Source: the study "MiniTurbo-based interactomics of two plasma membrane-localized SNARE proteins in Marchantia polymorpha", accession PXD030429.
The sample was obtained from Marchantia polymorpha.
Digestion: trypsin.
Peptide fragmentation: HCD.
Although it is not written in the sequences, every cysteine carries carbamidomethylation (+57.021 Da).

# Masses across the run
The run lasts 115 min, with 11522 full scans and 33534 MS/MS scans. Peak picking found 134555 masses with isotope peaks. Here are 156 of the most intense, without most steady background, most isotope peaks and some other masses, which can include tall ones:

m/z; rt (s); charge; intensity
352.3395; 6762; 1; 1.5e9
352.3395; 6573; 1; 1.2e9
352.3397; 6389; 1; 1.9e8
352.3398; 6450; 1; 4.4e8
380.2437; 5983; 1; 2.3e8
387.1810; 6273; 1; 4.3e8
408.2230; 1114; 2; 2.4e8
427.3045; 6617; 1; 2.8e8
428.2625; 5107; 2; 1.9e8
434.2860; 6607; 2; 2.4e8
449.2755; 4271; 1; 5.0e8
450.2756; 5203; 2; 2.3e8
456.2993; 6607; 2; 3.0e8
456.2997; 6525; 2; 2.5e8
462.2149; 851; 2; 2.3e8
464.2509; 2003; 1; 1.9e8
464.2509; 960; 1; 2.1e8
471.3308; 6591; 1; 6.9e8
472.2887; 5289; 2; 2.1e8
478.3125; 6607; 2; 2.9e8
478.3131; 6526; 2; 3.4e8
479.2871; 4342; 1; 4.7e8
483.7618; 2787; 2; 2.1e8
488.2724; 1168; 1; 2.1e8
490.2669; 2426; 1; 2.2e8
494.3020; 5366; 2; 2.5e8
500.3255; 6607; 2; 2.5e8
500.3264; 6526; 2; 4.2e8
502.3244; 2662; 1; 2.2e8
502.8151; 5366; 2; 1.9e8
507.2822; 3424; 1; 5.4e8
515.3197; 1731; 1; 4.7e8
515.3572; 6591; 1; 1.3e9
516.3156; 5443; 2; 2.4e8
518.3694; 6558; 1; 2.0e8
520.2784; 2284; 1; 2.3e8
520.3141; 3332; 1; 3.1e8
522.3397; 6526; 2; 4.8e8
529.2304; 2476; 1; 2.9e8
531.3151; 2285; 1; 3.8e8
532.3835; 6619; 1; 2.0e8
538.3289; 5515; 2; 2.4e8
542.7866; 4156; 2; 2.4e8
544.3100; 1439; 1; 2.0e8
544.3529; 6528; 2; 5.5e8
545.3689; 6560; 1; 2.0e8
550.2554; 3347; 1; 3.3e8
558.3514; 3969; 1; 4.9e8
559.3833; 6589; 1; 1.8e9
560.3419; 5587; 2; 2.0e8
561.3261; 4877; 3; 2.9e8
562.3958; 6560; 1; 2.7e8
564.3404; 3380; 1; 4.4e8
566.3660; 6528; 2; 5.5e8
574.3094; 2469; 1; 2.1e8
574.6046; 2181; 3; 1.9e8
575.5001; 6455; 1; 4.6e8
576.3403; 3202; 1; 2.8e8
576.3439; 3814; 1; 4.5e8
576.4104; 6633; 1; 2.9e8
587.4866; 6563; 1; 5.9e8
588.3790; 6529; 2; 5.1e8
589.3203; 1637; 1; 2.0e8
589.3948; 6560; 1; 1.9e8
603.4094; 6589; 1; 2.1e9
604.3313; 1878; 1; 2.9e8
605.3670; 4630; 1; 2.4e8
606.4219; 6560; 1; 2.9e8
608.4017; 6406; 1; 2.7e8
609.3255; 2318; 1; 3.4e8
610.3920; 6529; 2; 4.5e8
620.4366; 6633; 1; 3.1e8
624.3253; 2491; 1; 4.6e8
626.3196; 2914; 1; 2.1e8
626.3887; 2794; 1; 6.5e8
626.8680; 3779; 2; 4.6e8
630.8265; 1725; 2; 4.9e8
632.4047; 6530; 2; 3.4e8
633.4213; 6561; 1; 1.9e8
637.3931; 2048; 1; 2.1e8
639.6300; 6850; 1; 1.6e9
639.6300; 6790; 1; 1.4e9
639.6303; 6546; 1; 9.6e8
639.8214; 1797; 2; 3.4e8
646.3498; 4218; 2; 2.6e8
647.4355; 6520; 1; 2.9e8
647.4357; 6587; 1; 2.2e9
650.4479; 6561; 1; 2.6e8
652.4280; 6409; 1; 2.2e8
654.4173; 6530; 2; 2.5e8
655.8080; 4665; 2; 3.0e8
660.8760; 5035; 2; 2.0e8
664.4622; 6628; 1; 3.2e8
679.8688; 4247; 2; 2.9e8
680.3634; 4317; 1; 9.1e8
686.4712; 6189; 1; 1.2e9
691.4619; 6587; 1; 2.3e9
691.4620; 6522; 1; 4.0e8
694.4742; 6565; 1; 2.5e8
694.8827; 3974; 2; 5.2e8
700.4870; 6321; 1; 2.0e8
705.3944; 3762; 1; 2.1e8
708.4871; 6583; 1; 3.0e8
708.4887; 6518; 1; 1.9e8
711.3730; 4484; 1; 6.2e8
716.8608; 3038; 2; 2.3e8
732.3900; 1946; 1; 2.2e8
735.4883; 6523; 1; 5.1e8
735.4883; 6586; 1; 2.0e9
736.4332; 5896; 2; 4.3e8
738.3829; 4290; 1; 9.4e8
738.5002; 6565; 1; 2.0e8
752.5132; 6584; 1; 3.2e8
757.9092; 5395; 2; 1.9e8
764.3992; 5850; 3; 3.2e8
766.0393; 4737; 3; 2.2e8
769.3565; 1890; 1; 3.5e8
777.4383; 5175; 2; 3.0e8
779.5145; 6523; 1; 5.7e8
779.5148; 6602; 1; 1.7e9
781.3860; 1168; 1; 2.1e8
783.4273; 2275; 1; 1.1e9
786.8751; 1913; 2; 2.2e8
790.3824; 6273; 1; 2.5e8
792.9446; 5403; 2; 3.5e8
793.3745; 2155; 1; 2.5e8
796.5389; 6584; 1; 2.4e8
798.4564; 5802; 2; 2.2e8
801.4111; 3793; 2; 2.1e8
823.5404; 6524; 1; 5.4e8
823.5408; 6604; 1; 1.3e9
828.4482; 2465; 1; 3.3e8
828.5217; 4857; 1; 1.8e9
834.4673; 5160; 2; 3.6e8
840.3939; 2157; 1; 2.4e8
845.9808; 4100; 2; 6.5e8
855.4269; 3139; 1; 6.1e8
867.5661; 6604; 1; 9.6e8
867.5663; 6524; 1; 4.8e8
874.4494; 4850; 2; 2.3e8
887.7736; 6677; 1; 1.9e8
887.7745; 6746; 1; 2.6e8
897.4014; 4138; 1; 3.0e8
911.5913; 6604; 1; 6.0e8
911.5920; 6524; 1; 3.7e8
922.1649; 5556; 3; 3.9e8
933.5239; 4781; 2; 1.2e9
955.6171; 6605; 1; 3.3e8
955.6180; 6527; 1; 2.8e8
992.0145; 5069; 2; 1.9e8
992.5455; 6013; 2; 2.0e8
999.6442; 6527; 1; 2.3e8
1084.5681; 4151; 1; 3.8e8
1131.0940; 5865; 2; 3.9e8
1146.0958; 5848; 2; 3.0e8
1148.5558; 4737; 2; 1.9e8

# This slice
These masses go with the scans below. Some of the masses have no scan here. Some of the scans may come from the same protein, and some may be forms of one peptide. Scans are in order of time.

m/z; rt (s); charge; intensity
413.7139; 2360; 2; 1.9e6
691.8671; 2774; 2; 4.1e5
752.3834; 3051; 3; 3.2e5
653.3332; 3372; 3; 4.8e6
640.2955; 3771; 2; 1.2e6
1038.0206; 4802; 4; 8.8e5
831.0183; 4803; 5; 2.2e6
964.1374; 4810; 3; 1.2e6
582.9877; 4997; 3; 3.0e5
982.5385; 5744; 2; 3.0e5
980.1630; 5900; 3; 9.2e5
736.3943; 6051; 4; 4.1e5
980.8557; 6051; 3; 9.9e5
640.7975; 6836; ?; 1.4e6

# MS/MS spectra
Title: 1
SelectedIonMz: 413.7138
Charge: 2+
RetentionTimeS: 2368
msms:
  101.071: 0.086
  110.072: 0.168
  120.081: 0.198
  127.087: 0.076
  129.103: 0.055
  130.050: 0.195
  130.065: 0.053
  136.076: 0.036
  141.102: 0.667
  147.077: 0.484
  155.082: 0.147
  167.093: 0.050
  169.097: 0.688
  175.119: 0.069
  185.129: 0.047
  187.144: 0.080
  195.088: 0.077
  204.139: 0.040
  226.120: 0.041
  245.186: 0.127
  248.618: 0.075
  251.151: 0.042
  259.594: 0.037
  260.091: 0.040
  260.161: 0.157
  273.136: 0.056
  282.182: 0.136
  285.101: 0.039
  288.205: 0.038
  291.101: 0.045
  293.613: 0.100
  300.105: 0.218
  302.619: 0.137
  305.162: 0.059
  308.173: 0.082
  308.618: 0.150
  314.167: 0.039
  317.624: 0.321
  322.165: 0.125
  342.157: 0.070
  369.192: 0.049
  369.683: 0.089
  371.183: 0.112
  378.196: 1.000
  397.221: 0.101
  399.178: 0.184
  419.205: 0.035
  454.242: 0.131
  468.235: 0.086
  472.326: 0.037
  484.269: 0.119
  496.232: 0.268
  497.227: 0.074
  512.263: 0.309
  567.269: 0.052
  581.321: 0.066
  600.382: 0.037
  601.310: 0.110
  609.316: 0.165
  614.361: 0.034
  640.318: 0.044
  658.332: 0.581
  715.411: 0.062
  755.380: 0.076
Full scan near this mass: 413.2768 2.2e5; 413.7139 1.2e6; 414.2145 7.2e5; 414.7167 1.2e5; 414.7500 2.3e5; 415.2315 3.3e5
Possible identities:
* APGFGHLQ - confident
From: NADH dehydrogenase [ubiquinone] iron-sulfur protein 2 (AXG93_3036s1170, A0A176W783)
Marked peaks:
- 101.071: imm(Q)
- 110.072: imm(H)
- 120.081: imm(F)
- 127.087: internal PG-CO
- 130.050: y1-NH3
- 141.102: a2
- 147.077: y1
- 155.082: internal PG
- 167.093: internal GH-CO
- 169.097: b2
- 195.088: internal GH
- 226.120: b3
- 251.151: internal HL
- 260.161: y2
- 308.173: internal GHL
- 342.157: internal FGH
- 369.683: y7-NH3++
- 378.196: y7++
- 397.221: y3
- 399.178: internal GFGH
- 454.242: y4
- 496.232: internal PGFGH
- 567.269: b6
- 601.310: y5
- 609.316: internal PGFGHL
- 658.332: y6
- 755.380: y7

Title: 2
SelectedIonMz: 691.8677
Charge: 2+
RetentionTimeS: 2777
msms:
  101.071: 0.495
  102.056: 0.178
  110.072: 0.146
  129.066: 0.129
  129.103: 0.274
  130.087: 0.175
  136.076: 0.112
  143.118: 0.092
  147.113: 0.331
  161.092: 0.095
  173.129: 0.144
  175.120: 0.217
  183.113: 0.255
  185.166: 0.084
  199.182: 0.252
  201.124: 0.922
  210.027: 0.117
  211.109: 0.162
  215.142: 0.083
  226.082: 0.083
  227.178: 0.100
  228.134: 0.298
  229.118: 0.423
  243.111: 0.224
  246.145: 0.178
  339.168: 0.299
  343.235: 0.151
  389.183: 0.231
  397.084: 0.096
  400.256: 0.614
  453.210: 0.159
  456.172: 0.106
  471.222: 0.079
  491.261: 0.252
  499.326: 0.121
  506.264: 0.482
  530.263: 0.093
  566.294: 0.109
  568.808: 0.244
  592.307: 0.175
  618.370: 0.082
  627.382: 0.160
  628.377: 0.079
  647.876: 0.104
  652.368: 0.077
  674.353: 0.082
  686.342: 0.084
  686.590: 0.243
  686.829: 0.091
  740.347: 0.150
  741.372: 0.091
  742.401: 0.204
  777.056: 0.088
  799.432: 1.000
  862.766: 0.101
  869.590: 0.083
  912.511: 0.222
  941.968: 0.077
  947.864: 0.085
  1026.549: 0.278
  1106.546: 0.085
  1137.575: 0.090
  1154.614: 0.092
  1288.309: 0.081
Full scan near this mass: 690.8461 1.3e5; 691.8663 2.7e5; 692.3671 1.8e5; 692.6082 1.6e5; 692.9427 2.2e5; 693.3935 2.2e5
Possible identities:
* EVQNLGDQVGPVK - confident
From: RNA helicase (AXG93_3253s1250, A0A176WPP0)
Marked peaks:
- 101.071: imm(Q)
- 102.056: a1
- 129.103: y1-H2O
- 130.087: y1-NH3
- 147.113: y1
- 201.124: a2
- 211.109: b2-H2O
- 228.134: internal VQ
- 229.118: b2
- 243.111: internal QN
- 339.168: b3-H2O
- 343.235: y3
- 400.256: y4
- 453.210: b4-H2O
- 471.222: b4
- 499.326: y5
- 566.294: b5-H2O
- 568.808: y11-H2O++
- 627.382: y6
- 742.401: y7
- 799.432: y8
- 912.511: y9
- 1026.549: y10
- 1137.575: b11
- 1154.614: y11

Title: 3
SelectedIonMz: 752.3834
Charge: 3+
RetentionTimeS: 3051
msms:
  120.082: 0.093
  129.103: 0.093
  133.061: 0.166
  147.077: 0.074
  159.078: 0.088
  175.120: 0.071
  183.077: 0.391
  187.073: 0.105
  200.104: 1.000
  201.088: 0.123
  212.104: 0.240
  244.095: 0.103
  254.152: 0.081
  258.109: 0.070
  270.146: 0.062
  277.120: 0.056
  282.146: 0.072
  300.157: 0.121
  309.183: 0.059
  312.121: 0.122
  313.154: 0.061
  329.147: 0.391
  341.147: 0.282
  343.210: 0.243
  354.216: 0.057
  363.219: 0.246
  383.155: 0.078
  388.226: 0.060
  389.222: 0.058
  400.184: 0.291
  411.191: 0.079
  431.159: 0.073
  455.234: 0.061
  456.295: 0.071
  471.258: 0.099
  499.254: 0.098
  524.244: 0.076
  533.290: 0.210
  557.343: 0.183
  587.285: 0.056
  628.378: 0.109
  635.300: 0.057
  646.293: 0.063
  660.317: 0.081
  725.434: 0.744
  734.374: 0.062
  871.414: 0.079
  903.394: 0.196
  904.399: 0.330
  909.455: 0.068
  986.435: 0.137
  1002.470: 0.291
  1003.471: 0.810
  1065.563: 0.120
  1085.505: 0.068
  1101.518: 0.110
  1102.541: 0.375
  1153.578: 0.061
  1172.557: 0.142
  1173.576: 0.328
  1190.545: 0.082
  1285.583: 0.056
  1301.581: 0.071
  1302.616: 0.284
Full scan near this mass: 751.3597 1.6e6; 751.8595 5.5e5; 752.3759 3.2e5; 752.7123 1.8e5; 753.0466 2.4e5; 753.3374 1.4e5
Possible identities:
* DASGTVEKTDVSPNEPATIPAR - fairly confident
From: GST N-terminal domain-containing protein (AXG93_669s1070, A0A176WAB1)
Marked peaks:
- 159.078: a2
- 175.120: y1
- 187.073: b2
- 270.146: internal PAT
- 341.147: internal PNE
- 343.210: y3
- 354.216: y7-H2O++
- 363.219: y7++
- 456.295: y4
- 533.290: y10++
- 557.343: y5
- 628.378: y6
- 635.300: b13-H2O++
- 725.434: y7
- 734.374: y14++
- 871.414: b9-H2O
- 986.435: b10-H2O
- 1065.563: y10
- 1085.505: b11-H2O
- 1172.557: b12-H2O
- 1190.545: b12

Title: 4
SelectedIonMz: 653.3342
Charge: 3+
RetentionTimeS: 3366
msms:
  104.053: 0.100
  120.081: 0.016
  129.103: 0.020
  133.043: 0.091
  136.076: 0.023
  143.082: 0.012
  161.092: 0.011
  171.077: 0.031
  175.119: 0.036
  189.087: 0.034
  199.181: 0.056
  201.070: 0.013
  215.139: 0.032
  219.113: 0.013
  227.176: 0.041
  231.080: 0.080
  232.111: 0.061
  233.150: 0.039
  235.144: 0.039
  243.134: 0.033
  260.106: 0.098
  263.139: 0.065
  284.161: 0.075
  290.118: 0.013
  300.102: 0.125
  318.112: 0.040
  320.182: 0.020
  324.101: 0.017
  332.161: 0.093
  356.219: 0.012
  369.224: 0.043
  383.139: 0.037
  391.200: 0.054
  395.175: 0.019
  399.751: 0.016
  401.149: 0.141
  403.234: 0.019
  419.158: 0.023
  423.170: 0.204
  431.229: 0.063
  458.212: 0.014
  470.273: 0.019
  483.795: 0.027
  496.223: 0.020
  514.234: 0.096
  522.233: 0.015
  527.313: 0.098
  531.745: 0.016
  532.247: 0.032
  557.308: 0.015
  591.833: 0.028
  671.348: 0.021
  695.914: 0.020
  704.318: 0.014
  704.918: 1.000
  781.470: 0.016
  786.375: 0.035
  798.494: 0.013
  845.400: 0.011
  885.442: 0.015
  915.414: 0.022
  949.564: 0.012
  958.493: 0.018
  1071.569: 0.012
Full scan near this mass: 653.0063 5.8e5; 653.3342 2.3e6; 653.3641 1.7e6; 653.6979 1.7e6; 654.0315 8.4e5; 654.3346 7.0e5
Possible identities: no reliable match
Several fragments fit a peptide of similar m/z: SKTIDQGDLLVDNSTPPR, 3+, precursor 652.67. Ions: y1 175.119, y3 369.224, y4 470.273, y5 557.308, y6 671.348, y7 786.375, b8 845.400, y8 885.442, b10 1071.569

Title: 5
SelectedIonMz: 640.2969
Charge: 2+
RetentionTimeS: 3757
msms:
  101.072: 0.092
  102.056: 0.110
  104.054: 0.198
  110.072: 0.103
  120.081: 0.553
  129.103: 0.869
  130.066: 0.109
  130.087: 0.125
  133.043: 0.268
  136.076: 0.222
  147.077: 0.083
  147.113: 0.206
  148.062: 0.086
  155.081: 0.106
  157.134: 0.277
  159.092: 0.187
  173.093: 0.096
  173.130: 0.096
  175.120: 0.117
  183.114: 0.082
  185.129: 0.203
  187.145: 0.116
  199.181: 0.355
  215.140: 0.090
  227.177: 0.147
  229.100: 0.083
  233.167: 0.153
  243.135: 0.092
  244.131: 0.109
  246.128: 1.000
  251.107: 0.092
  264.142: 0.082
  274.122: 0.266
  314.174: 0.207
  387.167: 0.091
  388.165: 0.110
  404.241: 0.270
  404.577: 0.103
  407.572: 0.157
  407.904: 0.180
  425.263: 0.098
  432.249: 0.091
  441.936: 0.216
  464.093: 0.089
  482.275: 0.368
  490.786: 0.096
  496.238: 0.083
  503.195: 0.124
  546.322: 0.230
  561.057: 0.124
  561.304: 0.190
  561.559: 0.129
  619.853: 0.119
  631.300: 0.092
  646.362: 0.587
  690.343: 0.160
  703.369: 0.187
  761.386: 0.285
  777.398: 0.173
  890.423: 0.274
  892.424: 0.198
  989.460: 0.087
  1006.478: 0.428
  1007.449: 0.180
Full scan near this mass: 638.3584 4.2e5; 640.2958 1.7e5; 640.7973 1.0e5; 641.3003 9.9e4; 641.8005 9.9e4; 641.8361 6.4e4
Possible identities:
* CLNDMPTGMIK - confident
From: NADH dehydrogenase [ubiquinone] iron-sulfur protein 2 (AXG93_3036s1170, A0A176W783)
Marked peaks:
- 104.054: imm(M)
- 129.103: y1-H2O
- 130.087: y1-NH3
- 133.043: a1
- 147.113: y1
- 246.128: a2
- 274.122: b2
- 387.167: internal MPTG
- 388.165: b3
- 503.195: b4
- 631.300: prec-H2O++
- 646.362: y6
- 777.398: y7
- 892.424: y8
- 989.460: y9-NH3
- 1006.478: y9

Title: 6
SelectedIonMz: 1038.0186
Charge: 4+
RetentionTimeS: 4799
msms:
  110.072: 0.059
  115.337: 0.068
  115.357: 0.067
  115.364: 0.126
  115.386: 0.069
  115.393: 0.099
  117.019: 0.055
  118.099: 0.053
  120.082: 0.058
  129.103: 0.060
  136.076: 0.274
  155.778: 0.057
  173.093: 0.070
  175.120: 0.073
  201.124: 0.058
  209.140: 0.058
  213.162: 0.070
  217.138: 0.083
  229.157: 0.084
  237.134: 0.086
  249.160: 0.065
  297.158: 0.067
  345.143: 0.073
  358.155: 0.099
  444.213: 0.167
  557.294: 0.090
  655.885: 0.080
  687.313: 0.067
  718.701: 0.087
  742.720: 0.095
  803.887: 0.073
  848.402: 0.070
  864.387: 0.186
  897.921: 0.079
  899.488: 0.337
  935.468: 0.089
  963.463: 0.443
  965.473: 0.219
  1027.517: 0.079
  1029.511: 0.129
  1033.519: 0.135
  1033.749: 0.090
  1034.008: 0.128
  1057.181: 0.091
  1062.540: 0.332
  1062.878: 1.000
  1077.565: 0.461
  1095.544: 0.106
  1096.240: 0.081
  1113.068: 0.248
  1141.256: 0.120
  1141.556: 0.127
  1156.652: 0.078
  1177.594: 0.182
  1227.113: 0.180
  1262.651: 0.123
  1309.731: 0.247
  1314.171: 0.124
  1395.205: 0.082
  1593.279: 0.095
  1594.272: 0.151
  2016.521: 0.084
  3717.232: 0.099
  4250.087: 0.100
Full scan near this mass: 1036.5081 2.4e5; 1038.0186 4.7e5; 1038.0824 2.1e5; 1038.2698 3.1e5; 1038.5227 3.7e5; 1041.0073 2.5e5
Possible identities:
* LYTEGYHVPAGATYTAVEAPKGEFGVYLVSNGTNRPYR isolated at M+1 - tentative
From: NADH dehydrogenase [ubiquinone] iron-sulfur protein 2 (AXG93_3036s1170, A0A176W783), if the peptide is right
Marked peaks:
- 110.072: imm(H)
- 120.082: imm(F)
- 136.076: imm(Y)
- 175.120: y1
- 249.160: a2
- 718.701: y19+++
- 803.887: b15-H2O++
- 848.402: b16++
- 864.387: b7
- 897.921: b17++
- 963.463: b8
- 1033.519: prec-NH3++++
- 1062.540: y30+++
- 1062.878: y30+++ isotope
- 1077.565: y19++
- 1095.544: y31+++
- 1113.068: y20++
- 1141.256: y32+++
- 1177.594: y21++
- 1227.113: y22++
- 1262.651: y23++
- 1593.279: y30++

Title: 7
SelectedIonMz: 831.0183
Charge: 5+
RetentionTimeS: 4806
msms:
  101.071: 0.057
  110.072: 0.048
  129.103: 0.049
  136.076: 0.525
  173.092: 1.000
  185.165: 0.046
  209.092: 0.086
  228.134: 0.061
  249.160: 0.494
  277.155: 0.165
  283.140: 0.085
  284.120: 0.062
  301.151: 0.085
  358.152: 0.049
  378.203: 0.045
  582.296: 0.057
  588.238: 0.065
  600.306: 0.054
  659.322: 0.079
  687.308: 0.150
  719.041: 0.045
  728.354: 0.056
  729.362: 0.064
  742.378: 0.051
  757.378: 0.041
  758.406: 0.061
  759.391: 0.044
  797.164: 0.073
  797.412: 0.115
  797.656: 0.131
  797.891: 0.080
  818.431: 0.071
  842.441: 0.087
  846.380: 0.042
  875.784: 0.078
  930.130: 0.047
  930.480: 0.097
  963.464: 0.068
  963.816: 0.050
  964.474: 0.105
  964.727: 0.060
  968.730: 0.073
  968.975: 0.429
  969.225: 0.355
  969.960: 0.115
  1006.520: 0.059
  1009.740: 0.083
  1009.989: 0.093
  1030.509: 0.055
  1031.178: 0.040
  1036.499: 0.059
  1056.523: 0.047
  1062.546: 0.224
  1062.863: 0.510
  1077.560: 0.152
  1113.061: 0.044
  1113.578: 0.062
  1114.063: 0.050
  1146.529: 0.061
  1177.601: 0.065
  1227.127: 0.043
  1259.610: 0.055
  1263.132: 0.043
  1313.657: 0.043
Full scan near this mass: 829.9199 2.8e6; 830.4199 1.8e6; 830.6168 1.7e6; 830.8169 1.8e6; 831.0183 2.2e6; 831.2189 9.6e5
Possible identities:
* LYTEGYHVPAGATYTAVEAPKGEFGVYLVSNGTNRPYR isolated at M+3 - fairly confident
From: NADH dehydrogenase [ubiquinone] iron-sulfur protein 2 (AXG93_3036s1170, A0A176W783)
Marked peaks:
- 110.072: imm(H)
- 136.076: imm(Y)
- 249.160: a2
- 277.155: b2
- 283.140: internal VSN-H2O
- 301.151: internal VSN
- 358.152: internal GYH
- 378.203: b3
- 582.296: y10++
- 742.378: y20+++
- 818.431: y22+++
- 846.380: b7-H2O
- 875.784: y24+++
- 930.130: y25+++
- 963.464: b8
- 963.816: y26+++
- 964.474: b8 isotope
- 1006.520: y28+++
- 1062.546: y30+++
- 1077.560: y19++
- 1113.061: y20++
- 1177.601: y21++
- 1227.127: y22++
- 1259.610: b12

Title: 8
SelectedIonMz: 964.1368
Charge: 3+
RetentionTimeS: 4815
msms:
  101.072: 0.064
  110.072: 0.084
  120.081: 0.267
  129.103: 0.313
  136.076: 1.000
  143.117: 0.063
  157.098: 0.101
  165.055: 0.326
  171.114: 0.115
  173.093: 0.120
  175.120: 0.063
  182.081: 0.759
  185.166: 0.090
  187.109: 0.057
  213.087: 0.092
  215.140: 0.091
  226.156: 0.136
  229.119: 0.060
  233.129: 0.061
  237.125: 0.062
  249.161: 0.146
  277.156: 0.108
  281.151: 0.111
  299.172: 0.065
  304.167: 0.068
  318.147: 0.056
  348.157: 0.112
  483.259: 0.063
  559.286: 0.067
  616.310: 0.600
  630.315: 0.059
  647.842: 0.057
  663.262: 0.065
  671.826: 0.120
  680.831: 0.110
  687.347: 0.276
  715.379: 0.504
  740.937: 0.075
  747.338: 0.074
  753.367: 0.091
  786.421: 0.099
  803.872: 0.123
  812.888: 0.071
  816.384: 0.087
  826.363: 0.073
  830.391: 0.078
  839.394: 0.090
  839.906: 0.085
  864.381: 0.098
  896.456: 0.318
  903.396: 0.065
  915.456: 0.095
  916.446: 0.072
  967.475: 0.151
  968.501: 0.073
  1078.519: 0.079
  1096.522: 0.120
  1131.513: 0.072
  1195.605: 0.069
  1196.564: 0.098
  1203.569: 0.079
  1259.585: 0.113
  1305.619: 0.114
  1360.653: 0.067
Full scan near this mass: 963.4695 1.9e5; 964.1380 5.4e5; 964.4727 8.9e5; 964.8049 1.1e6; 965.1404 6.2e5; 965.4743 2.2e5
Possible identities:
* LYTEGYHVPAGATYTAVEAPKGEFGVY - fairly confident
From: NADH dehydrogenase [ubiquinone] iron-sulfur protein 2 (AXG93_3036s1170, A0A176W783)
Marked peaks:
- 110.072: imm(H)
- 120.081: imm(F)
- 129.103: internal GV-CO
- 136.076: imm(Y)
- 143.117: internal AV-CO
- 157.098: internal GV
- 171.114: internal AV
- 173.093: internal AT
- 182.081: y1
- 226.156: internal PK
- 229.119: internal VE
- 249.161: a2
- 277.156: b2
- 281.151: y2
- 304.167: internal FGV
- 559.286: internal PKGEF
- 616.310: internal PKGEFG
- 630.315: b12++
- 671.826: b13-H2O++
- 680.831: b13++
- 753.367: b14-H2O++
- 803.872: b15-H2O++
- 812.888: b15++
- 839.394: b16-H2O++
- 864.381: b7
- 896.456: y8
- 967.475: y9
- 1078.519: y10-H2O
- 1096.522: y10
- 1195.605: y11
- 1203.569: b23++
- 1259.585: b12
- 1305.619: b25++
- 1360.653: b13

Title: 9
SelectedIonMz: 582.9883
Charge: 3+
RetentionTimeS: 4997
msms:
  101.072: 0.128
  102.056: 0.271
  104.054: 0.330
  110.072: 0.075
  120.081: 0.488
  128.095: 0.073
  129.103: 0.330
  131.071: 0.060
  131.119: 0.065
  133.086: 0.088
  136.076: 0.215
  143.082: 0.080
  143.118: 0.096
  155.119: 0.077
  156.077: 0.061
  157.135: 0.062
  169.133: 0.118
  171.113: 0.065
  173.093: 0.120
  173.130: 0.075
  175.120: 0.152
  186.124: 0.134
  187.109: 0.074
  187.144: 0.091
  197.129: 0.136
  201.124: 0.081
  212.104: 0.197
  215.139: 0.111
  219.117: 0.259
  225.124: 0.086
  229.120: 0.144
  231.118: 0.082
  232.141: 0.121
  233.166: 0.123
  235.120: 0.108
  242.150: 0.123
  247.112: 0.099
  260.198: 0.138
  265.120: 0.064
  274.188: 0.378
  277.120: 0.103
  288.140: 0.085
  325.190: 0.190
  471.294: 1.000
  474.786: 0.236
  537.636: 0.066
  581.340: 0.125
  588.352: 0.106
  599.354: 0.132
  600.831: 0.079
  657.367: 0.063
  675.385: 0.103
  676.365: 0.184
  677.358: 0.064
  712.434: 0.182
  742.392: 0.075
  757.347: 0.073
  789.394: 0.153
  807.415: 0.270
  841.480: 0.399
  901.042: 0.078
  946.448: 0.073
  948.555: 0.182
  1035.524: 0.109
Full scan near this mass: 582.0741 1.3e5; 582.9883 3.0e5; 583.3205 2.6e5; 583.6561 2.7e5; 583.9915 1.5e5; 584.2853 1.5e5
Possible identities:
* GKTLFEMVELQPNLK - confident
From: Light-independent protochlorophyllide reductase iron-sulfur ATP-binding protein (chlL, A0A2Z6DTA4)
Marked peaks:
- 101.072: imm(Q)
- 102.056: imm(E)
- 104.054: imm(M)
- 120.081: imm(F)
- 129.103: y1-H2O
- 186.124: b2
- 260.198: y2
- 325.190: internal PNL
- 471.294: y4
- 599.354: y5
- 676.365: b6
- 712.434: y6
- 789.394: b7-H2O
- 807.415: b7
- 841.480: y7
- 1035.524: b9

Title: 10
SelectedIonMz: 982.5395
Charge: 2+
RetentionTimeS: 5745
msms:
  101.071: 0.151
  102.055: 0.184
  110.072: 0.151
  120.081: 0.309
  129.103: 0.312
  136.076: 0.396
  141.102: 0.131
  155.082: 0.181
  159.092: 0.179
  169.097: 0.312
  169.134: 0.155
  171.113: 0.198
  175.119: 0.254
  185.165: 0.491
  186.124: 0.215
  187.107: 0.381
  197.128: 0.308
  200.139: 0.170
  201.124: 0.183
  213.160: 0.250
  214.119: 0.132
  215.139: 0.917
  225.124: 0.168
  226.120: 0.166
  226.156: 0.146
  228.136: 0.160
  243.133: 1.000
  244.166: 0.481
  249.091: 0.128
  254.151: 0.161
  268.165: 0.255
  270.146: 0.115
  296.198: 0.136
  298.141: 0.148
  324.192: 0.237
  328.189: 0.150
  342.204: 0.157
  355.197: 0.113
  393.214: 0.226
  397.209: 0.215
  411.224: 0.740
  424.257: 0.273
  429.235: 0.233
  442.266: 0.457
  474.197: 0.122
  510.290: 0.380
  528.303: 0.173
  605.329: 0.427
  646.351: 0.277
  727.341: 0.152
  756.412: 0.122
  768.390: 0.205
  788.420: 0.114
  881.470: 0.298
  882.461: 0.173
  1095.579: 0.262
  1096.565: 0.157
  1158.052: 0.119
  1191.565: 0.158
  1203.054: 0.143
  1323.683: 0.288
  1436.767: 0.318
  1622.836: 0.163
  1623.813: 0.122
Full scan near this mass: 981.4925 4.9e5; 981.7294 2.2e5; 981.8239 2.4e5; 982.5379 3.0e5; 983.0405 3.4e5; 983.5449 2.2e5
Possible identities:
* EIVSVLDLDVLYYPTPK - confident
From: GST N-terminal domain-containing protein (AXG93_669s1070, A0A176WAB1)
Marked peaks:
- 102.055: a1
- 129.103: y1-H2O
- 136.076: imm(Y)
- 169.097: internal VS-H2O
- 185.165: internal IV-CO
- 187.107: internal VS
- 213.160: internal IV
- 215.139: a2
- 225.124: b2-H2O
- 226.156: y2-H2O
- 243.133: b2
- 244.166: y2
- 324.192: b3-H2O
- 328.189: y3-NH3
- 342.204: b3
- 411.224: b4-H2O
- 424.257: y4-H2O
- 429.235: b4
- 442.266: y4
- 510.290: b5-H2O
- 528.303: b5
- 605.329: y5
- 756.412: b7
- 768.390: y6
- 881.470: y7
- 1095.579: y9
- 1323.683: y11
- 1436.767: y12

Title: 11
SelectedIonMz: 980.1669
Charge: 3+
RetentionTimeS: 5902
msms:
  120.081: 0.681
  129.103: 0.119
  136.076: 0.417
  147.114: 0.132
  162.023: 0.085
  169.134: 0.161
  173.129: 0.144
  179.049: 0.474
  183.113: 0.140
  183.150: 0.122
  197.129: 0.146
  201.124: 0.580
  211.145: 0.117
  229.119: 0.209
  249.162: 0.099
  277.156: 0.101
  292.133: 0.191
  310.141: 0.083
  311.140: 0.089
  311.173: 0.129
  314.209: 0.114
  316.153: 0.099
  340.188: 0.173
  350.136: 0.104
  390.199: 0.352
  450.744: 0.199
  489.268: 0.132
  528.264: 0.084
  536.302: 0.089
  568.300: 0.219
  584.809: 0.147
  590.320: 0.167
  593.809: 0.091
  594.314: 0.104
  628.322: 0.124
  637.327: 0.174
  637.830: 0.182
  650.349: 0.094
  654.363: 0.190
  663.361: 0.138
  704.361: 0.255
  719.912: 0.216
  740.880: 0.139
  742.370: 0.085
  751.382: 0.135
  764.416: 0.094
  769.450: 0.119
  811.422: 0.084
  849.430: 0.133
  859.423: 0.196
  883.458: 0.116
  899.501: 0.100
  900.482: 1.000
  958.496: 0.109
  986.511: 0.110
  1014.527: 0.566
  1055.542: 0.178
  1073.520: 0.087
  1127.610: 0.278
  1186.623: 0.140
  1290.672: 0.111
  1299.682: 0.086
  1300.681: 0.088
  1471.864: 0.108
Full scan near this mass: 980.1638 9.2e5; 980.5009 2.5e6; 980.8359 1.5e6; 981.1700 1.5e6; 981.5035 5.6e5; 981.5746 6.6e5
Possible identities:
* EVPDRELFSLLSDFYLNPVNTVNEK - confident
From: Light-independent protochlorophyllide reductase iron-sulfur ATP-binding protein (chlL, A0A2Z6DTA4)
Marked peaks:
- 120.081: imm(F)
- 129.103: y1-H2O
- 136.076: imm(Y)
- 147.114: y1
- 169.134: internal VP-CO
- 197.129: internal VP
- 201.124: a2
- 229.119: b2
- 249.162: internal YL-CO
- 277.156: internal YL
- 311.140: internal FY
- 311.173: internal NPV
- 314.209: internal SLL
- 316.153: internal LSD
- 350.136: internal SDF
- 390.199: y3
- 450.744: y8++
- 489.268: y4
- 528.264: b9-H2O++
- 584.809: b10-H2O++
- 590.320: y5
- 593.809: b10++
- 594.314: b10++ isotope
- 637.327: y11-NH3++
- 637.830: y11-NH3++ isotope
- 650.349: b11++
- 704.361: y6
- 742.370: b13-H2O++
- 751.382: b13++
- 883.458: y8-NH3
- 900.482: y8
- 958.496: a8
- 986.511: b8
- 1014.527: y9
- 1073.520: b9
- 1127.610: y10
- 1186.623: b10
- 1290.672: y11
- 1299.682: b11
- 1300.681: b11 isotope

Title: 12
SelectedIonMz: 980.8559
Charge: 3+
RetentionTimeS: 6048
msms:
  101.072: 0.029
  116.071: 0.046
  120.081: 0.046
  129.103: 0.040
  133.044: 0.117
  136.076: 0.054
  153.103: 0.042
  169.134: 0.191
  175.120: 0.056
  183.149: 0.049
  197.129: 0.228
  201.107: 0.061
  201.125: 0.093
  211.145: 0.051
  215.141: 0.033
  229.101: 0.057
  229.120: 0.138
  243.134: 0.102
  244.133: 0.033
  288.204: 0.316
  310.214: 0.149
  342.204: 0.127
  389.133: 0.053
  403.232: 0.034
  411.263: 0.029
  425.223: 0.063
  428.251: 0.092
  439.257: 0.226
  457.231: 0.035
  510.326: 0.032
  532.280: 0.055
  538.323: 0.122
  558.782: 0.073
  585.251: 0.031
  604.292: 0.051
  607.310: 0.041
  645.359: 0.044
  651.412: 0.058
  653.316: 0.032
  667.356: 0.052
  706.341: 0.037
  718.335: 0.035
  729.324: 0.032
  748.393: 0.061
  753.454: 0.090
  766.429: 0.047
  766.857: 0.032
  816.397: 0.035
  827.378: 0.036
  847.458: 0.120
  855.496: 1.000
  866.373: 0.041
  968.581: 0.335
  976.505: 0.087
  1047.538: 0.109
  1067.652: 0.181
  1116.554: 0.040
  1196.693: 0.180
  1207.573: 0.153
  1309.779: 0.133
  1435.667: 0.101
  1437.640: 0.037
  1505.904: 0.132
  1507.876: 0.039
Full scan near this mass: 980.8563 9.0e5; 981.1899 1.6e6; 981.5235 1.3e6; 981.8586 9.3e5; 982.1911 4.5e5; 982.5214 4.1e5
Possible identities:
* DLIDKYVEACPMPVLEVLPLIEDIR - confident
From: Light-independent protochlorophyllide reductase iron-sulfur ATP-binding protein (chlL, A0A2Z6DTA4)
Marked peaks:
- 133.044: imm(C(cam))
- 136.076: imm(Y)
- 169.134: internal PV-CO
- 175.120: y1
- 183.149: internal LP-CO
- 197.129: internal PV
- 201.107: internal PM-CO
- 201.125: a2
- 211.145: internal LP
- 215.141: internal LE-CO
- 229.101: internal PM
- 229.120: b2
- 243.134: internal LE
- 288.204: y2
- 310.214: internal PVL
- 342.204: b3
- 389.133: internal CPM
- 403.232: y3
- 425.223: internal PMPV
- 428.251: y7++
- 439.257: internal PVLE
- 457.231: b4
- 532.280: y4
- 538.323: internal PVLEV
- 604.292: b10++
- 645.359: y5
- 651.412: internal PVLEVL
- 667.356: internal PMPVLE
- 718.335: b12++
- 748.393: b6
- 753.454: y13++
- 766.857: b13++
- 816.397: b14++
- 847.458: b7
- 855.496: y7
- 968.581: y8
- 976.505: b8
- 1047.538: b9
- 1067.652: y9
- 1196.693: y10
- 1207.573: b10
- 1309.779: y11
- 1435.667: b12
- 1505.904: y13

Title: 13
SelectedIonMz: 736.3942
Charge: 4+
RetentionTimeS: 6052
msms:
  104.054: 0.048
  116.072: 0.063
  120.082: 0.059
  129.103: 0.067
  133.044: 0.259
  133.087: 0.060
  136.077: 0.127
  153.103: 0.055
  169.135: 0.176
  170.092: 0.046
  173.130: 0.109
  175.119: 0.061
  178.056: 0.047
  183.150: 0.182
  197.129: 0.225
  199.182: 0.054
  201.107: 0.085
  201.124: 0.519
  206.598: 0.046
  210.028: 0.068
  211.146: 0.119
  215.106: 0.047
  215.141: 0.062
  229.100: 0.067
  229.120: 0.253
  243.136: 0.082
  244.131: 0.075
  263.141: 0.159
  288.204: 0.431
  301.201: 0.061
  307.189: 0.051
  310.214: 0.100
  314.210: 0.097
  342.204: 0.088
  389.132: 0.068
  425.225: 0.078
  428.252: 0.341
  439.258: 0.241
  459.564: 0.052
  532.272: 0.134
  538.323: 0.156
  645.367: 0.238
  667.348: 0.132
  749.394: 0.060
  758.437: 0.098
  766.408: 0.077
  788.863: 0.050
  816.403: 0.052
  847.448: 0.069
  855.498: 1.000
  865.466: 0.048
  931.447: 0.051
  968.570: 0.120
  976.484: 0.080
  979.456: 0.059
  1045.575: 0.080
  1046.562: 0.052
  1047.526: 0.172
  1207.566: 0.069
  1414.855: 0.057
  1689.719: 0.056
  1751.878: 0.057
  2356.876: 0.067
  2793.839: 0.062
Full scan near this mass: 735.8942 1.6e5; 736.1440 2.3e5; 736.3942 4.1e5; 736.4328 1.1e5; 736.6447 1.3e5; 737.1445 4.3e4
Possible identities:
* DLIDKYVEACPMPVLEVLPLIEDIR isolated at M+2 - confident
From: Light-independent protochlorophyllide reductase iron-sulfur ATP-binding protein (chlL, A0A2Z6DTA4)
Marked peaks:
- 104.054: imm(M)
- 133.044: imm(C(cam))
- 136.077: imm(Y)
- 169.135: internal PV-CO
- 175.119: y1
- 183.150: internal LP-CO
- 197.129: internal PV
- 201.107: internal PM-CO
- 201.124: a2
- 211.146: internal LP
- 215.141: internal LE-CO
- 229.100: internal PM
- 229.120: b2
- 243.136: internal LE
- 244.131: internal DK
- 263.141: internal YV
- 288.204: y2
- 310.214: internal PVL
- 314.210: a3
- 342.204: b3
- 389.132: internal CPM
- 425.225: internal PMPV
- 428.252: y7++
- 439.258: internal PVLE
- 532.272: y4
- 538.323: internal PVLEV
- 645.367: y5
- 667.348: internal PMPVLE
- 758.437: y6
- 816.403: b14++
- 847.448: b7
- 855.498: y7
- 968.570: y8
- 976.484: b8
- 1047.526: b9
- 1207.566: b10

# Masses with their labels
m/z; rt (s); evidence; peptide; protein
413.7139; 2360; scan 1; APGFGHLQ; NADH dehydrogenase [ubiquinone] iron-sulfur protein 2 (A0A176W783)
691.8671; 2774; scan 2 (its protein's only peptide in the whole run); EVQNLGDQVGPVK; RNA helicase (A0A176WPP0) (rests on one peptide)
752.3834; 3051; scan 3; DASGTVEKTDVSPNEPATIPAR; GST N-terminal domain-containing protein (A0A176WAB1)
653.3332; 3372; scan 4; unknown; -
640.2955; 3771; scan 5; CLNDMPTGMIK; NADH dehydrogenase [ubiquinone] iron-sulfur protein 2 (A0A176W783)
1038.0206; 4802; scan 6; LYTEGYHVPAGATYTAVEAPKGEFGVYLVSNGTNRPYR isolated at M+1 (uncertain); NADH dehydrogenase [ubiquinone] iron-sulfur protein 2 (A0A176W783), if the peptide is right
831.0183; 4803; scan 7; LYTEGYHVPAGATYTAVEAPKGEFGVYLVSNGTNRPYR isolated at M+3; NADH dehydrogenase [ubiquinone] iron-sulfur protein 2 (A0A176W783)
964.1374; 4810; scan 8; LYTEGYHVPAGATYTAVEAPKGEFGVY; NADH dehydrogenase [ubiquinone] iron-sulfur protein 2 (A0A176W783)
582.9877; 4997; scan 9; GKTLFEMVELQPNLK; chlL
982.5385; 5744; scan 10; EIVSVLDLDVLYYPTPK; GST N-terminal domain-containing protein (A0A176WAB1)
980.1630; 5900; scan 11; EVPDRELFSLLSDFYLNPVNTVNEK; chlL
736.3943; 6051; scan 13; DLIDKYVEACPMPVLEVLPLIEDIR isolated at M+2; chlL
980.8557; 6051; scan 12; DLIDKYVEACPMPVLEVLPLIEDIR; chlL
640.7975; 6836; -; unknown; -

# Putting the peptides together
- Scans 1, 5, 7 and 8: 4 peptides of NADH dehydrogenase [ubiquinone] iron-sulfur protein 2 (AXG93_3036s1170, A0A176W783). These scans cover residues 352-362, 389-426 and 431-438 of its 468 residues. Scan 6 may belong here too.
- Scans 3 and 10: 2 peptides of GST N-terminal domain-containing protein (AXG93_669s1070, A0A176WAB1). These scans cover residues 113-134 and 227-243 of its 413 residues.
- Scans 9, 11, 12 and 13: 3 peptides of Light-independent protochlorophyllide reductase iron-sulfur ATP-binding protein (chlL, A0A2Z6DTA4). These scans cover residues 186-210, 216-230 and 254-278 of its 289 residues.